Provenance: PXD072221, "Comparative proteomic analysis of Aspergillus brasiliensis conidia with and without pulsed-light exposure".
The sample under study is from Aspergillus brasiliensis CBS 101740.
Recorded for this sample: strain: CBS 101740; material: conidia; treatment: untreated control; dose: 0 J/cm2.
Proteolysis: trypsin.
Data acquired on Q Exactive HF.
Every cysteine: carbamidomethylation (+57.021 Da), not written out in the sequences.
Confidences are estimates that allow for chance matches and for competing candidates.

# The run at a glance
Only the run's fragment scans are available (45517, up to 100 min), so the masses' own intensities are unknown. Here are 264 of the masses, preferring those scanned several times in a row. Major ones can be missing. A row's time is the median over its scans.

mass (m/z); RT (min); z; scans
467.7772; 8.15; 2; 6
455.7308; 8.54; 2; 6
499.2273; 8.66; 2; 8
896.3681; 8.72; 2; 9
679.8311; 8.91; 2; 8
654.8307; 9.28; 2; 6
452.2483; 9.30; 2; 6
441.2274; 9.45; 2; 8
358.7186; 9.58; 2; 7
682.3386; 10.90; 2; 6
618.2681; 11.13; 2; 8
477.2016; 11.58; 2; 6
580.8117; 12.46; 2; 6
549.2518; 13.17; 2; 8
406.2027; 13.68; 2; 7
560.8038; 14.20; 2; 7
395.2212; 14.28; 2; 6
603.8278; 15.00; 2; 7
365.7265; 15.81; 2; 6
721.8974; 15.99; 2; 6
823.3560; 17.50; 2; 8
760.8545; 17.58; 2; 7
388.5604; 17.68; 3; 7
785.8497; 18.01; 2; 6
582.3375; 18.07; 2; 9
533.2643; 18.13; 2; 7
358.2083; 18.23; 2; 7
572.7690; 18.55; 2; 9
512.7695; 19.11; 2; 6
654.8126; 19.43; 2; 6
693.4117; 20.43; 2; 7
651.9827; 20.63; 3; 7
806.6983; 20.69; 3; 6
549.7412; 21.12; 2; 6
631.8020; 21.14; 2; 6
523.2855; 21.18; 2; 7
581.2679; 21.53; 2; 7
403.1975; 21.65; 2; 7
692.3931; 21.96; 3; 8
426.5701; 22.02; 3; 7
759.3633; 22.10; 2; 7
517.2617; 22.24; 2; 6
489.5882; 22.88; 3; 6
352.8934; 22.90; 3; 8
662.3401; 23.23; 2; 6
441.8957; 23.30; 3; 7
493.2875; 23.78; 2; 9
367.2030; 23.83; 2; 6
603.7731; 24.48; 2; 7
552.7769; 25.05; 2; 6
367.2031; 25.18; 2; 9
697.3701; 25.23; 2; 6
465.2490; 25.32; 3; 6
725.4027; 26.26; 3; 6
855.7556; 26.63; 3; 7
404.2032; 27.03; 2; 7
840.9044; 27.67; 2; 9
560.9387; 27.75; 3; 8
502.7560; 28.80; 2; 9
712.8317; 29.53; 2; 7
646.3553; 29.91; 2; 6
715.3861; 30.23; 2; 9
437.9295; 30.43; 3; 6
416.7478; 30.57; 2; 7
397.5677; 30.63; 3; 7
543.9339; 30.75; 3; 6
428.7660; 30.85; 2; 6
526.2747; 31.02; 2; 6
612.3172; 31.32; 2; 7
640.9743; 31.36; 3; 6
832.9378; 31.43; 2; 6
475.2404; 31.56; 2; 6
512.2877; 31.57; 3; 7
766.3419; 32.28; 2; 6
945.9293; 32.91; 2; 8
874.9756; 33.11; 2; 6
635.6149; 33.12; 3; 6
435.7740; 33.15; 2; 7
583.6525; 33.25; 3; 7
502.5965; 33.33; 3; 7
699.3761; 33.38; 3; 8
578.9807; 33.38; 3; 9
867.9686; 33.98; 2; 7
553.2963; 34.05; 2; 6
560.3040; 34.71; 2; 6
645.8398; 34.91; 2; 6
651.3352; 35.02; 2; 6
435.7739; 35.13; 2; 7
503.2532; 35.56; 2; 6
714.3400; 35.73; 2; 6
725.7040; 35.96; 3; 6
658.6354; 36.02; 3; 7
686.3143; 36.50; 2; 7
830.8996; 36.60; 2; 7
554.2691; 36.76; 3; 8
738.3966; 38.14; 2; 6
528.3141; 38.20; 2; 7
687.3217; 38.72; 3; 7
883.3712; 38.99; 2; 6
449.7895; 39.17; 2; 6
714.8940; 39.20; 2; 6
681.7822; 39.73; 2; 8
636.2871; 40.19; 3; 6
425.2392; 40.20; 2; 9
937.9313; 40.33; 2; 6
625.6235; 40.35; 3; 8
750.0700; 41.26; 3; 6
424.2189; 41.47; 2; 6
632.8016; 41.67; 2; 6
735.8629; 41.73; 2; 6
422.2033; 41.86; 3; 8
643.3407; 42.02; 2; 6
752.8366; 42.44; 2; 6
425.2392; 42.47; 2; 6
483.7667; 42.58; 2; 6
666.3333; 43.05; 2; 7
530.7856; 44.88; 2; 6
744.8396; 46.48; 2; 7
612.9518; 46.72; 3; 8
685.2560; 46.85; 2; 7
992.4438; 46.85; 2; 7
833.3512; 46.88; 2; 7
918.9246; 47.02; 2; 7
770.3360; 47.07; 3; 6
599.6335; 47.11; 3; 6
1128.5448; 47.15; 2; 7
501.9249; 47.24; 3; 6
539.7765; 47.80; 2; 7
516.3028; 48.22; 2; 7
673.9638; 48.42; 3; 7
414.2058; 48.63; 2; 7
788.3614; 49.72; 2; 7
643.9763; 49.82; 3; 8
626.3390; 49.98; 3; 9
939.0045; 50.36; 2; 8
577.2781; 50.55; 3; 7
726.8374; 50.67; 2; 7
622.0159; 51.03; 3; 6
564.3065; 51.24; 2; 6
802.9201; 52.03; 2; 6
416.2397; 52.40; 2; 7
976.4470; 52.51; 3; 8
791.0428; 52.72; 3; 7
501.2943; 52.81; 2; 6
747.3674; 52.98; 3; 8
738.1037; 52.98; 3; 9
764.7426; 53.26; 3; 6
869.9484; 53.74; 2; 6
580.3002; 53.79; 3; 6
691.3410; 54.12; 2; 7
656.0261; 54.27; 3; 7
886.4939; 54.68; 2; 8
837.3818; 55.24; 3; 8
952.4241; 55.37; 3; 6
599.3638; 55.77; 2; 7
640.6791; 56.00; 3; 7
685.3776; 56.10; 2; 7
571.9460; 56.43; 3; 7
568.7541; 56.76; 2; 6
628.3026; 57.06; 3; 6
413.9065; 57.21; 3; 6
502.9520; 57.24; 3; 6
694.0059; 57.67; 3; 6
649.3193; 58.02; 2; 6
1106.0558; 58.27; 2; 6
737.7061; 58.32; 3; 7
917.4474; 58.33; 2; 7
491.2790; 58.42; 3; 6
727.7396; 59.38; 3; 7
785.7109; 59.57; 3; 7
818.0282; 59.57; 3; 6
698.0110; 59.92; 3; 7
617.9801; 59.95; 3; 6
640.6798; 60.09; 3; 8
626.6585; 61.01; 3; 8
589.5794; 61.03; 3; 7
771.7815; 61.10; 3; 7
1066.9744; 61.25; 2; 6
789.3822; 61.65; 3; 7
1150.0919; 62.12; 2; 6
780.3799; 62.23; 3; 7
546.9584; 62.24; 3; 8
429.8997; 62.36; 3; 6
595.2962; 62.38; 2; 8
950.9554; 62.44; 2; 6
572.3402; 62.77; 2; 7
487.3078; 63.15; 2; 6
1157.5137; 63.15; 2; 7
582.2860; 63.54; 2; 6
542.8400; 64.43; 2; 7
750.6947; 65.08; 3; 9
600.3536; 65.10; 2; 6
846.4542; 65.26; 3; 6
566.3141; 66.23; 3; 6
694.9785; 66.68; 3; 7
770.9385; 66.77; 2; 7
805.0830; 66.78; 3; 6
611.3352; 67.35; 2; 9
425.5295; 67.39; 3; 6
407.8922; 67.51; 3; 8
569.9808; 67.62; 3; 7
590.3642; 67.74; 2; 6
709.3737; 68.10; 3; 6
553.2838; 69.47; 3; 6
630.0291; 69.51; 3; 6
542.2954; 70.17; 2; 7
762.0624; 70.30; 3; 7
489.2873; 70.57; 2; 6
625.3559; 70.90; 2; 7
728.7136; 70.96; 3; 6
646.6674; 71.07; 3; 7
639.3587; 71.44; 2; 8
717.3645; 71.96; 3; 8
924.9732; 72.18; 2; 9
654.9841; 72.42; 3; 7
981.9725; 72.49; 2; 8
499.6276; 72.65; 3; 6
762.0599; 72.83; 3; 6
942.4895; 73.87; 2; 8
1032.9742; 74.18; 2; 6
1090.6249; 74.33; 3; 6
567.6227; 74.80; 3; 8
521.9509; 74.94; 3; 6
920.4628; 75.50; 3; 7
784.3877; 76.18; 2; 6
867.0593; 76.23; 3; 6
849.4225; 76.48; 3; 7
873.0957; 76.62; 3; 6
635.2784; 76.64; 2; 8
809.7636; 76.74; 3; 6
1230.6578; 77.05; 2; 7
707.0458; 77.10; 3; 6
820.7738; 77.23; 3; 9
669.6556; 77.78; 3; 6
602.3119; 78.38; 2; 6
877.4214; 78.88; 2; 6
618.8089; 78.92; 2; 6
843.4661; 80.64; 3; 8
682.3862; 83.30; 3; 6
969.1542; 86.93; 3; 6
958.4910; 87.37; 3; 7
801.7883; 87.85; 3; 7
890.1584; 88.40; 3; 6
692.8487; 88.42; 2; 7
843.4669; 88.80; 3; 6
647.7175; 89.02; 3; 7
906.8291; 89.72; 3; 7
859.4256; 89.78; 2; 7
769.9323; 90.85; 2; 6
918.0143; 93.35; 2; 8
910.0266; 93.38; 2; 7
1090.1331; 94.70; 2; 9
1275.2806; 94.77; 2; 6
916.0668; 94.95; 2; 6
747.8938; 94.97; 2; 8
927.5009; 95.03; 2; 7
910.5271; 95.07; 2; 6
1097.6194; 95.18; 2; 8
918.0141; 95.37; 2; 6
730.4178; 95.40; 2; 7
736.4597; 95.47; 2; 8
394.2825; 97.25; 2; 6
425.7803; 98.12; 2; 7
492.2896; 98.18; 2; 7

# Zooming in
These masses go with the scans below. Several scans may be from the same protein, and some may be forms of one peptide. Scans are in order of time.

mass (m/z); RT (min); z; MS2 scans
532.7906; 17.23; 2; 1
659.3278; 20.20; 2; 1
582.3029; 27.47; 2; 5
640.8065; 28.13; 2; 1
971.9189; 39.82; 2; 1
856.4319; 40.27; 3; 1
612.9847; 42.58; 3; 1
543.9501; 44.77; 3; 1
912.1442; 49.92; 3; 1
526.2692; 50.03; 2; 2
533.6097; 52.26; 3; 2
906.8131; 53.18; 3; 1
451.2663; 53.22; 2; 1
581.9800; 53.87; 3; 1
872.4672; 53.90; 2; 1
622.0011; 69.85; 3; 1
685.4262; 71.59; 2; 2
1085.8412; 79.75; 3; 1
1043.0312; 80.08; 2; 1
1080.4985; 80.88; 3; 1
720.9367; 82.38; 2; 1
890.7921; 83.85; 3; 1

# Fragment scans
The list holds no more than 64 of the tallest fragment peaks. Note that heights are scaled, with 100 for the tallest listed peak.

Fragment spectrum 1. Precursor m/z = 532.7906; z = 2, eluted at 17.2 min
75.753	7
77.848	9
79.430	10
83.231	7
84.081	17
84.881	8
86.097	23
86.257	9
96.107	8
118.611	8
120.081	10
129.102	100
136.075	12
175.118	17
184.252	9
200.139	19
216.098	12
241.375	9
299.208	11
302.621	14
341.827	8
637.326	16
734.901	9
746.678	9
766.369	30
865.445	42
Likeliest peptide: AKVEEFVSR (confidence 0.99)
From: Cytoskeleton organization protein (ASPBRDRAFT_55940, A0A1L9UI29)
Fragment assignments: 175.118 y1, 637.326 y5, 766.369 y6, 865.445 y7, 200.139 b2, 299.208 b3, 84.081 imm K-NH3, 120.081 imm F

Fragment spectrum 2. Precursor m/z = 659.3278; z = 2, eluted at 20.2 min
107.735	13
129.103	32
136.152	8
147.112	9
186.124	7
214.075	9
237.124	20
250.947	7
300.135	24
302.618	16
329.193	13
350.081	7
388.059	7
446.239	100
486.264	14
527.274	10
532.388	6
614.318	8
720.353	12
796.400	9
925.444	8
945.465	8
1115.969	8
Likeliest peptide: TYKEFYPNGAK (confidence 0.99)
From: Aldehyde dehydrogenase (ASPBRDRAFT_455429, A0A1L9USB8)
Fragment assignments: 147.112 y1, 486.264 y5, 796.400 y7, 925.444 y8, 527.274 y9^2, 129.103 y1-H2O, 237.124 a2

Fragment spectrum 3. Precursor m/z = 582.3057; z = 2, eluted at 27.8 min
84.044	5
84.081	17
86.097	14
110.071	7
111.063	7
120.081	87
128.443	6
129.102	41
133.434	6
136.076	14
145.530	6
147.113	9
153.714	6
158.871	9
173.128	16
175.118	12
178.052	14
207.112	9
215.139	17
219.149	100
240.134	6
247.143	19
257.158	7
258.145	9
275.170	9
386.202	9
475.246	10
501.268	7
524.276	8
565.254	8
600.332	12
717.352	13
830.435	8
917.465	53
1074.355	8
Likeliest peptide: FVSLNQAEQK (confidence 0.99)
From: Guanine nucleotide-binding protein subunit alpha (ASPBRDRAFT_509360, A0A1L9UPM5)
Fragment assignments: 147.113 y1, 275.170 y2, 475.246 y4, 717.352 y6, 830.435 y7, 917.465 y8, 247.143 b2, 129.102 y1-H2O, 257.158 y2-H2O, 258.145 y2-NH3, 386.202 y3-H2O, 219.149 a2, 84.044 imm E-H2O, 84.081 imm K-NH3, 86.097 imm L/I, 120.081 imm F

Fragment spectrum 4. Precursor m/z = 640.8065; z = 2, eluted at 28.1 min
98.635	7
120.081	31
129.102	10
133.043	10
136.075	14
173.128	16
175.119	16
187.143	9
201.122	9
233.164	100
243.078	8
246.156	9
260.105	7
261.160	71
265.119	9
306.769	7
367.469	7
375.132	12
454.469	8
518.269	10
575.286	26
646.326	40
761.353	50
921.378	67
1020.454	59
Likeliest peptide: FIVCDAGGSQAR (confidence 0.99)
From: Protein transport protein SEC23 (ASPBRDRAFT_118387, A0A1L9UTT4)
Fragment assignments: 175.119 y1, 246.156 y2, 518.269 y5, 575.286 y6, 646.326 y7, 761.353 y8, 921.378 y9, 1020.454 y10, 261.160 b2, 233.164 a2, 260.105 int. VC, 375.132 int. VCD, 120.081 imm F, 133.043 imm C(cam)

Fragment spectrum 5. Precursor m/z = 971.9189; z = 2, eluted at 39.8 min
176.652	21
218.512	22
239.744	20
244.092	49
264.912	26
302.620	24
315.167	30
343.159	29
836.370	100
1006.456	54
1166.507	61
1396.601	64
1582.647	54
Likeliest peptide: SSSVGETECGIGNTCAWK (confidence 0.60); alternatively none of these (confidence 0.40)
From: Protein transport protein SEC23 (ASPBRDRAFT_118387, A0A1L9UTT4), if the peptide is right
Fragment assignments: 836.370 y7, 1166.507 y10, 1396.601 y12, 1582.647 y14, 244.092 b3-H2O, 343.159 b4-H2O

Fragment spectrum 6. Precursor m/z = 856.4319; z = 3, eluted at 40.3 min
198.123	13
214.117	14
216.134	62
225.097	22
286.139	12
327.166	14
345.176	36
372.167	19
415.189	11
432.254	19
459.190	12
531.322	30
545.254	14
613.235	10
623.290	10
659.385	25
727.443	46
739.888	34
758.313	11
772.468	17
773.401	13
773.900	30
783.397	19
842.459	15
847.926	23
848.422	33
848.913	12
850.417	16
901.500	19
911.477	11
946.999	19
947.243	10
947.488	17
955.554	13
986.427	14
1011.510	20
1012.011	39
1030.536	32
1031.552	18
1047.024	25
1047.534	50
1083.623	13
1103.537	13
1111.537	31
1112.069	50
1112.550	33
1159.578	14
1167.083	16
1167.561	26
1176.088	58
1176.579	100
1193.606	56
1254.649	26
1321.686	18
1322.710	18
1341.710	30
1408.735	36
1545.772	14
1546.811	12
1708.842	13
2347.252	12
Likeliest peptide: no reliable match

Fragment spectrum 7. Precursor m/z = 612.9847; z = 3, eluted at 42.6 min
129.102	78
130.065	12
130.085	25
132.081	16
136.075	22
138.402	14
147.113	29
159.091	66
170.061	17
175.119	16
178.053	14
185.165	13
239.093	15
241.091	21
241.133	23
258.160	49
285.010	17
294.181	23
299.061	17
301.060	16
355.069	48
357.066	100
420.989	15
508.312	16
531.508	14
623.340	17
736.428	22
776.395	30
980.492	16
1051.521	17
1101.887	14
Likeliest peptide: WVKDEKAEDIDLTFK (confidence 0.99)
From: Aldehyde dehydrogenase (ASPBRDRAFT_455429, A0A1L9USB8)
Fragment assignments: 147.113 y1, 294.181 y2, 508.312 y4, 623.340 y5, 736.428 y6, 980.492 y8, 1051.521 y9, 776.395 y13^2, 129.102 y1-H2O, 130.085 y1-NH3, 258.160 a2, 159.091 imm W

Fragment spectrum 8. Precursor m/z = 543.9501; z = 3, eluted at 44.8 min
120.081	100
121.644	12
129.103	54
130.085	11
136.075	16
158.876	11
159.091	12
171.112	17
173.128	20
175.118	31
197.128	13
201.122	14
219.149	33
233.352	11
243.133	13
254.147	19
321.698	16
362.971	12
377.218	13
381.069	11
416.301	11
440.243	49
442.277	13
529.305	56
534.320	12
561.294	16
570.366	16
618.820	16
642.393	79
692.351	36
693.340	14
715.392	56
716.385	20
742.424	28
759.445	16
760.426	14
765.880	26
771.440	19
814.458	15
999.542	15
Likeliest peptide: VFFDIEHGDKPLGR (confidence 0.99)
From: Peptidyl-prolyl cis-trans isomerase (ASPBRDRAFT_44225, A0A1L9UI09)
Fragment assignments: 175.118 y1, 442.277 y4, 570.366 y5, 742.424 y7, 440.243 y8^2, 618.820 y11^2, 692.351 y12^2, 765.880 y13^2, 219.149 a2, 120.081 imm F

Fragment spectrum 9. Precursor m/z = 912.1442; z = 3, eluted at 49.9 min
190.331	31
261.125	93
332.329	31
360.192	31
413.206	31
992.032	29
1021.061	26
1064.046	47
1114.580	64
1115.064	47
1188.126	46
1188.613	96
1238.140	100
Likeliest peptide: IM[Oxidation]VFTSGPATEGPGHVVGPELKEPIR (confidence 0.60); alternatively none of these (confidence 0.40)
From: Protein transport protein SEC23 (ASPBRDRAFT_118387, A0A1L9UTT4), if the peptide is right
Fragment assignments: 992.032 y19^2, 1064.046 y21^2, 1114.580 y22^2, 1188.126 y23^2, 261.125 b2, 360.192 b3

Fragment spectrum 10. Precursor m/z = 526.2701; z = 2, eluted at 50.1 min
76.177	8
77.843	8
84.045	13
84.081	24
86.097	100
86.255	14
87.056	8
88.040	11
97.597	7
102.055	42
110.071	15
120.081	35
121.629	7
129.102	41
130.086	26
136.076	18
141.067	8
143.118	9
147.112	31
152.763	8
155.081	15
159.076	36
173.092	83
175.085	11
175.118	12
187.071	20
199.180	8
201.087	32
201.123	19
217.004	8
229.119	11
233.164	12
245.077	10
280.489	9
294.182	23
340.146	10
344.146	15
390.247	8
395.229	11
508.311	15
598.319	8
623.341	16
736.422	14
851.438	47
Compared with scan 7, this peptide measures about 785.41 Da lighter. Recurring here: that scan's y1, y2, y4, y5 and y6.
Likeliest peptide: AEDIDLTFK (confidence 0.99)
From: Aldehyde dehydrogenase (ASPBRDRAFT_455429, A0A1L9USB8)
Fragment assignments: 147.112 y1, 294.182 y2, 395.229 y3, 508.311 y4, 623.341 y5, 736.422 y6, 851.438 y7, 201.087 b2, 129.102 y1-H2O, 130.086 y1-NH3, 173.092 a2, 201.123 int. DI-CO, 229.119 int. DI, 245.077 int. ED, 344.146 int. DID, 84.045 imm E-H2O, 84.081 imm K-NH3, 86.097 imm L/I, 88.040 imm D, 102.055 imm E, 120.081 imm F

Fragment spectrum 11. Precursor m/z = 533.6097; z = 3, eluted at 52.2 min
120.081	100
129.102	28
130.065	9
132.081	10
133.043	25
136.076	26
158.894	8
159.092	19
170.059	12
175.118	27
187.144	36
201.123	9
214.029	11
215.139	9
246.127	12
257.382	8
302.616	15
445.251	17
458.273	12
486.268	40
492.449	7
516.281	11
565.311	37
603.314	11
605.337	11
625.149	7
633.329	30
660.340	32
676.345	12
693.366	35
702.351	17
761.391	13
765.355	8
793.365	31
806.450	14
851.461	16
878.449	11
Likeliest peptide: WDKIFFTGSANVGR with an M+1 precursor (confidence 0.90)
From: Aldehyde dehydrogenase (ASPBRDRAFT_455429, A0A1L9USB8)
Fragment assignments: 175.118 y1, 445.251 y4, 516.281 y5, 603.314 y6, 660.340 y7, 761.391 y8, 120.081 imm F, 159.092 imm W

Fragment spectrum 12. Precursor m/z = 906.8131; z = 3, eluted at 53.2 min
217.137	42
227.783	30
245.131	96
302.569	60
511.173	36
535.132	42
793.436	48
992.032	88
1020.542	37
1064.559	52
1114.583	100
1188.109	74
Likeliest peptide: IMVFTSGPATEGPGHVVGPELKEPIR (confidence 0.60); alternatively none of these (confidence 0.40)
From: Protein transport protein SEC23 (ASPBRDRAFT_118387, A0A1L9UTT4), if the peptide is right
Fragment assignments: 992.032 y19^2, 1020.542 y20^2, 1114.583 y22^2, 1188.109 y23^2, 245.131 b2, 217.137 a2

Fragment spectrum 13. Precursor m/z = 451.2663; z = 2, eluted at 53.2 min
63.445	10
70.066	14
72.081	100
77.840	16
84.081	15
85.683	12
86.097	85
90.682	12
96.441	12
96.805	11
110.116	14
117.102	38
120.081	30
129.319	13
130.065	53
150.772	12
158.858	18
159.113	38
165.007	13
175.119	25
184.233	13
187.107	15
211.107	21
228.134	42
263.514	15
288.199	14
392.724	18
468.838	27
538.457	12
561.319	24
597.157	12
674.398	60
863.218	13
Likeliest peptide: VQLSWLR (confidence 0.55); alternatively none of these (confidence 0.45)
From: Aldehyde dehydrogenase (ASPBRDRAFT_455429, A0A1L9USB8), if the peptide is right
Fragment assignments: 175.119 y1, 288.199 y2, 561.319 y4, 674.398 y5, 228.134 b2, 392.724 y6-H2O^2, 211.107 b2-NH3, 72.081 imm V, 86.097 imm L/I

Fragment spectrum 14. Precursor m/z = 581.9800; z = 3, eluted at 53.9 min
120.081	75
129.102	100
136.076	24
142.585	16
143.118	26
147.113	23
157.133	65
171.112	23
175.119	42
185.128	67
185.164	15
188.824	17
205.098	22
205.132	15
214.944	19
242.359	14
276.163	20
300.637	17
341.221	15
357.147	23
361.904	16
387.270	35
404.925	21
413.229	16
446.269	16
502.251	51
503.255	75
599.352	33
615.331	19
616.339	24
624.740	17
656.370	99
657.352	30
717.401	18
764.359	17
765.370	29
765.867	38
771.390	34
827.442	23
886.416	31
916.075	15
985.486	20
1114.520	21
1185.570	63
Likeliest peptide: IAVFKAEVDDGPDVLR (confidence 0.99)
From: Protein transport protein SEC23 (ASPBRDRAFT_118387, A0A1L9UTT4)
Fragment assignments: 175.119 y1, 387.270 y3, 599.352 y5, 656.370 y6, 771.390 y7, 886.416 y8, 985.486 y9, 1114.520 y10, 1185.570 y11, 185.128 b2, 157.133 a2, 143.118 int. AV-CO, 171.112 int. AV, 120.081 imm F

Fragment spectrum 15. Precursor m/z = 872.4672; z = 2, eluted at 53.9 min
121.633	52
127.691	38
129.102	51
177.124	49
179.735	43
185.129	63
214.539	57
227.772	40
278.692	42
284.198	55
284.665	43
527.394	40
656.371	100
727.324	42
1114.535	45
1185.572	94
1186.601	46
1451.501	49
The same neutral mass as scan 14, in a different charge state and at about the same time. The peaks in common include scan 14's b2, y6, y10 and y11.
Likeliest peptide: IAVFKAEVDDGPDVLR (confidence 0.90)
From: Protein transport protein SEC23 (ASPBRDRAFT_118387, A0A1L9UTT4)
Fragment assignments: 656.371 y6, 1114.535 y10, 1185.572 y11, 185.129 b2, 284.198 b3

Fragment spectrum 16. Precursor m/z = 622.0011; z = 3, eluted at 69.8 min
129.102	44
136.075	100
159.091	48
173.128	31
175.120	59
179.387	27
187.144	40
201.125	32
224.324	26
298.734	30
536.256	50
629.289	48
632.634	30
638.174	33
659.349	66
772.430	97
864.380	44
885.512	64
Likeliest peptide: FVM[Oxidation]AAVNDIIIQENLR with an M+2 precursor (confidence 0.90)
From: Guanine nucleotide-binding protein subunit alpha (ASPBRDRAFT_509360, A0A1L9UPM5)
Fragment assignments: 175.120 y1, 659.349 y5, 772.430 y6, 885.512 y7, 536.256 b5, 864.380 b8

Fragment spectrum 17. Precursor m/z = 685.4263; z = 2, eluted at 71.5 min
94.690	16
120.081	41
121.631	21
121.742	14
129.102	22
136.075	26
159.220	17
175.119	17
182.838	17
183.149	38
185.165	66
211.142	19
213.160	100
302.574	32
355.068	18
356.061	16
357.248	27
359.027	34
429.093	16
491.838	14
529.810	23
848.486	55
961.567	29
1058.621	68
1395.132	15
Likeliest peptide: LVVPIGAVYTPLK (confidence 0.90)
From: Protein transport protein SEC23 (ASPBRDRAFT_118387, A0A1L9UTT4)
Fragment assignments: 357.248 y3, 848.486 y8, 961.567 y9, 1058.621 y10, 529.810 y10^2, 213.160 b2, 129.102 y1-H2O, 185.165 a2, 183.149 int. PI-CO, 211.142 int. PI, 136.075 imm Y

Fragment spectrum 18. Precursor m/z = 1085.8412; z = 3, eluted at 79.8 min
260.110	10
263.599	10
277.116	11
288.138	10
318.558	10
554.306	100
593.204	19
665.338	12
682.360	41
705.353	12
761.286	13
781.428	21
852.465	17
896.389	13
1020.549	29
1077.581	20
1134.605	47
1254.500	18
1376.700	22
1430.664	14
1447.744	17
Likeliest peptide: M[Oxidation]CGIDPASSYGVYFEIANQGGPAAVQPGPQR with an M+2 precursor (confidence 0.90)
From: Protein transport protein SEC23 (ASPBRDRAFT_118387, A0A1L9UTT4)
Fragment assignments: 554.306 y5, 682.360 y6, 781.428 y7, 852.465 y8, 1020.549 y10, 1077.581 y11, 1134.605 y12, 1376.700 y14, 1447.744 y15, 593.204 b5, 761.286 b7, 1254.500 b12, 665.338 y6-NH3, 277.116 int. FE

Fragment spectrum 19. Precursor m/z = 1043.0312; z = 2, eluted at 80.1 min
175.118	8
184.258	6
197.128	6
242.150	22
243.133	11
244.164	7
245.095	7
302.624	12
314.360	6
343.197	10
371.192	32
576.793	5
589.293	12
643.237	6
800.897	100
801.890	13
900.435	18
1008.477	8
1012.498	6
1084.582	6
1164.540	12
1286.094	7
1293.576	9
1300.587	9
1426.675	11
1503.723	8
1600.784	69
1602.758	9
Likeliest peptide: GAIEIPPLEYTPVDEVADR with an M+1 precursor (confidence 0.99)
From: Aldehyde dehydrogenase (ASPBRDRAFT_455429, A0A1L9USB8)
Fragment assignments: 175.118 y1, 589.293 y5, 900.435 y8, 1164.540 y10, 1293.576 y11, 1503.723 y13, 1600.784 y14, 800.897 y14^2, 242.150 b3, 371.192 b4, 343.197 a4, 197.128 int. PV, 243.133 int. IE

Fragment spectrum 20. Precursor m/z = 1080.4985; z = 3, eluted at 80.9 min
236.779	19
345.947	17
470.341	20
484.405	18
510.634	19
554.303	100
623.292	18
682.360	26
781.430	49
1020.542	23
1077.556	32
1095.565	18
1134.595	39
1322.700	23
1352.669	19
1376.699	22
Likeliest peptide: MCGIDPASSYGVYFEIANQGGPAAVQPGPQR with an M+2 precursor (confidence 0.45); alternatively MCGIDPASSYGVYFEIAN[Deamidated]QGGPAAVQPGPQR with an M+1 precursor (confidence 0.10); alternatively none of these (confidence 0.45)
Deamidation and a 13C precursor both add about 1 Da.
From: Protein transport protein SEC23 (ASPBRDRAFT_118387, A0A1L9UTT4), if the peptide is right
Fragment assignments, taking the likeliest candidate: 554.303 y5, 682.360 y6, 781.430 y7, 1134.595 y12, 1376.699 y14

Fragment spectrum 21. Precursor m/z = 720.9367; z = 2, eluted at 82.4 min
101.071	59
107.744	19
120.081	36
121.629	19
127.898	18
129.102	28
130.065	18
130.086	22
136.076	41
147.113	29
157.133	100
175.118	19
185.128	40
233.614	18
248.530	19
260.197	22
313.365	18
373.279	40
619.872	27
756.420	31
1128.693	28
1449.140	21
Likeliest peptide: AIQSAEELLLLIK (confidence 0.90)
From: Cytoskeleton organization protein (ASPBRDRAFT_55940, A0A1L9UI29)
Fragment assignments: 147.113 y1, 260.197 y2, 373.279 y3, 1128.693 y10, 185.128 b2, 129.102 y1-H2O, 130.086 y1-NH3, 619.872 y11-H2O^2, 157.133 a2, 101.071 imm Q

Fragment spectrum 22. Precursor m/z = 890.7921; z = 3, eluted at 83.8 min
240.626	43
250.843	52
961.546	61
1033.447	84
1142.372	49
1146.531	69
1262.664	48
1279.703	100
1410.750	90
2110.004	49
Likeliest peptide: IFDKDANDNLLMGFNASLEVLTTK with an M+1 precursor (confidence 0.60); alternatively none of these (confidence 0.40)
From: Protein transport protein SEC23 (ASPBRDRAFT_118387, A0A1L9UTT4), if the peptide is right
Fragment assignments: 961.546 y9, 1033.447 b9, 1146.531 b10

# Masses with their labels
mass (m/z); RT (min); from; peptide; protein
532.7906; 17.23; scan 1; AKVEEFVSR; Cytoskeleton organization protein (A0A1L9UI29)
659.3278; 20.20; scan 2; TYKEFYPNGAK; Aldehyde dehydrogenase (A0A1L9USB8)
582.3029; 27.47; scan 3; FVSLNQAEQK; Guanine nucleotide-binding protein subunit alpha (A0A1L9UPM5)
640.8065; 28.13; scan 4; FIVCDAGGSQAR; Protein transport protein SEC23 (A0A1L9UTT4)
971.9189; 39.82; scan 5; SSSVGETECGIGNTCAWK (uncertain); Protein transport protein SEC23 (A0A1L9UTT4), if the peptide is right
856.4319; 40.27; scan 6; no label; -
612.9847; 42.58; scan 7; WVKDEKAEDIDLTFK; Aldehyde dehydrogenase (A0A1L9USB8)
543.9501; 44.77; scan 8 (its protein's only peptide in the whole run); VFFDIEHGDKPLGR; Peptidyl-prolyl cis-trans isomerase (A0A1L9UI09) (rests on one peptide)
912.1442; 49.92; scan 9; IM[Oxidation]VFTSGPATEGPGHVVGPELKEPIR (uncertain); Protein transport protein SEC23 (A0A1L9UTT4), if the peptide is right
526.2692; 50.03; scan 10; AEDIDLTFK; Aldehyde dehydrogenase (A0A1L9USB8)
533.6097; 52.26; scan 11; WDKIFFTGSANVGR with an M+1 precursor; Aldehyde dehydrogenase (A0A1L9USB8)
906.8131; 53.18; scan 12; IMVFTSGPATEGPGHVVGPELKEPIR (uncertain); Protein transport protein SEC23 (A0A1L9UTT4), if the peptide is right
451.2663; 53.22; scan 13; VQLSWLR (uncertain); Aldehyde dehydrogenase (A0A1L9USB8), if the peptide is right
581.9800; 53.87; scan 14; IAVFKAEVDDGPDVLR; Protein transport protein SEC23 (A0A1L9UTT4)
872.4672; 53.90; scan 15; IAVFKAEVDDGPDVLR; Protein transport protein SEC23 (A0A1L9UTT4)
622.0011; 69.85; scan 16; FVM[Oxidation]AAVNDIIIQENLR with an M+2 precursor; Guanine nucleotide-binding protein subunit alpha (A0A1L9UPM5)
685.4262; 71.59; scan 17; LVVPIGAVYTPLK; Protein transport protein SEC23 (A0A1L9UTT4)
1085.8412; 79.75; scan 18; M[Oxidation]CGIDPASSYGVYFEIANQGGPAAVQPGPQR with an M+2 precursor; Protein transport protein SEC23 (A0A1L9UTT4)
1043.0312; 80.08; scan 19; GAIEIPPLEYTPVDEVADR with an M+1 precursor; Aldehyde dehydrogenase (A0A1L9USB8)
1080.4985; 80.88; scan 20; MCGIDPASSYGVYFEIANQGGPAAVQPGPQR with an M+2 precursor (only a guess); Protein transport protein SEC23 (A0A1L9UTT4), if the peptide is right
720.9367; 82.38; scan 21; AIQSAEELLLLIK; Cytoskeleton organization protein (A0A1L9UI29)
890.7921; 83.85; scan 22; IFDKDANDNLLMGFNASLEVLTTK with an M+1 precursor (uncertain); Protein transport protein SEC23 (A0A1L9UTT4), if the peptide is right

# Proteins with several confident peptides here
- Scans 1 and 21: 2 peptides of Cytoskeleton organization protein (ASPBRDRAFT_55940, A0A1L9UI29). These scans cover residues 205-217 and 435-443 of its 943 residues.
- Scans 2, 7, 10, 11 and 19: 5 peptides of Aldehyde dehydrogenase (ASPBRDRAFT_455429, A0A1L9USB8). These scans cover residues 2-20, 94-108, 195-208 and 281-291 of its 514 residues. Scan 13 may belong here too.
- Scans 3 and 16: 2 peptides of Guanine nucleotide-binding protein subunit alpha (ASPBRDRAFT_509360, A0A1L9UPM5). These scans cover residues 307-316 and 333-348 of its 353 residues.
- Scans 4, 14, 15, 17 and 18: 4 peptides of Protein transport protein SEC23 (ASPBRDRAFT_118387, A0A1L9UTT4). These scans cover residues 36-48, 449-479, 531-546 and 708-719 of its 761 residues. Scans 5, 9, 12, 20 and 22 may belong here too.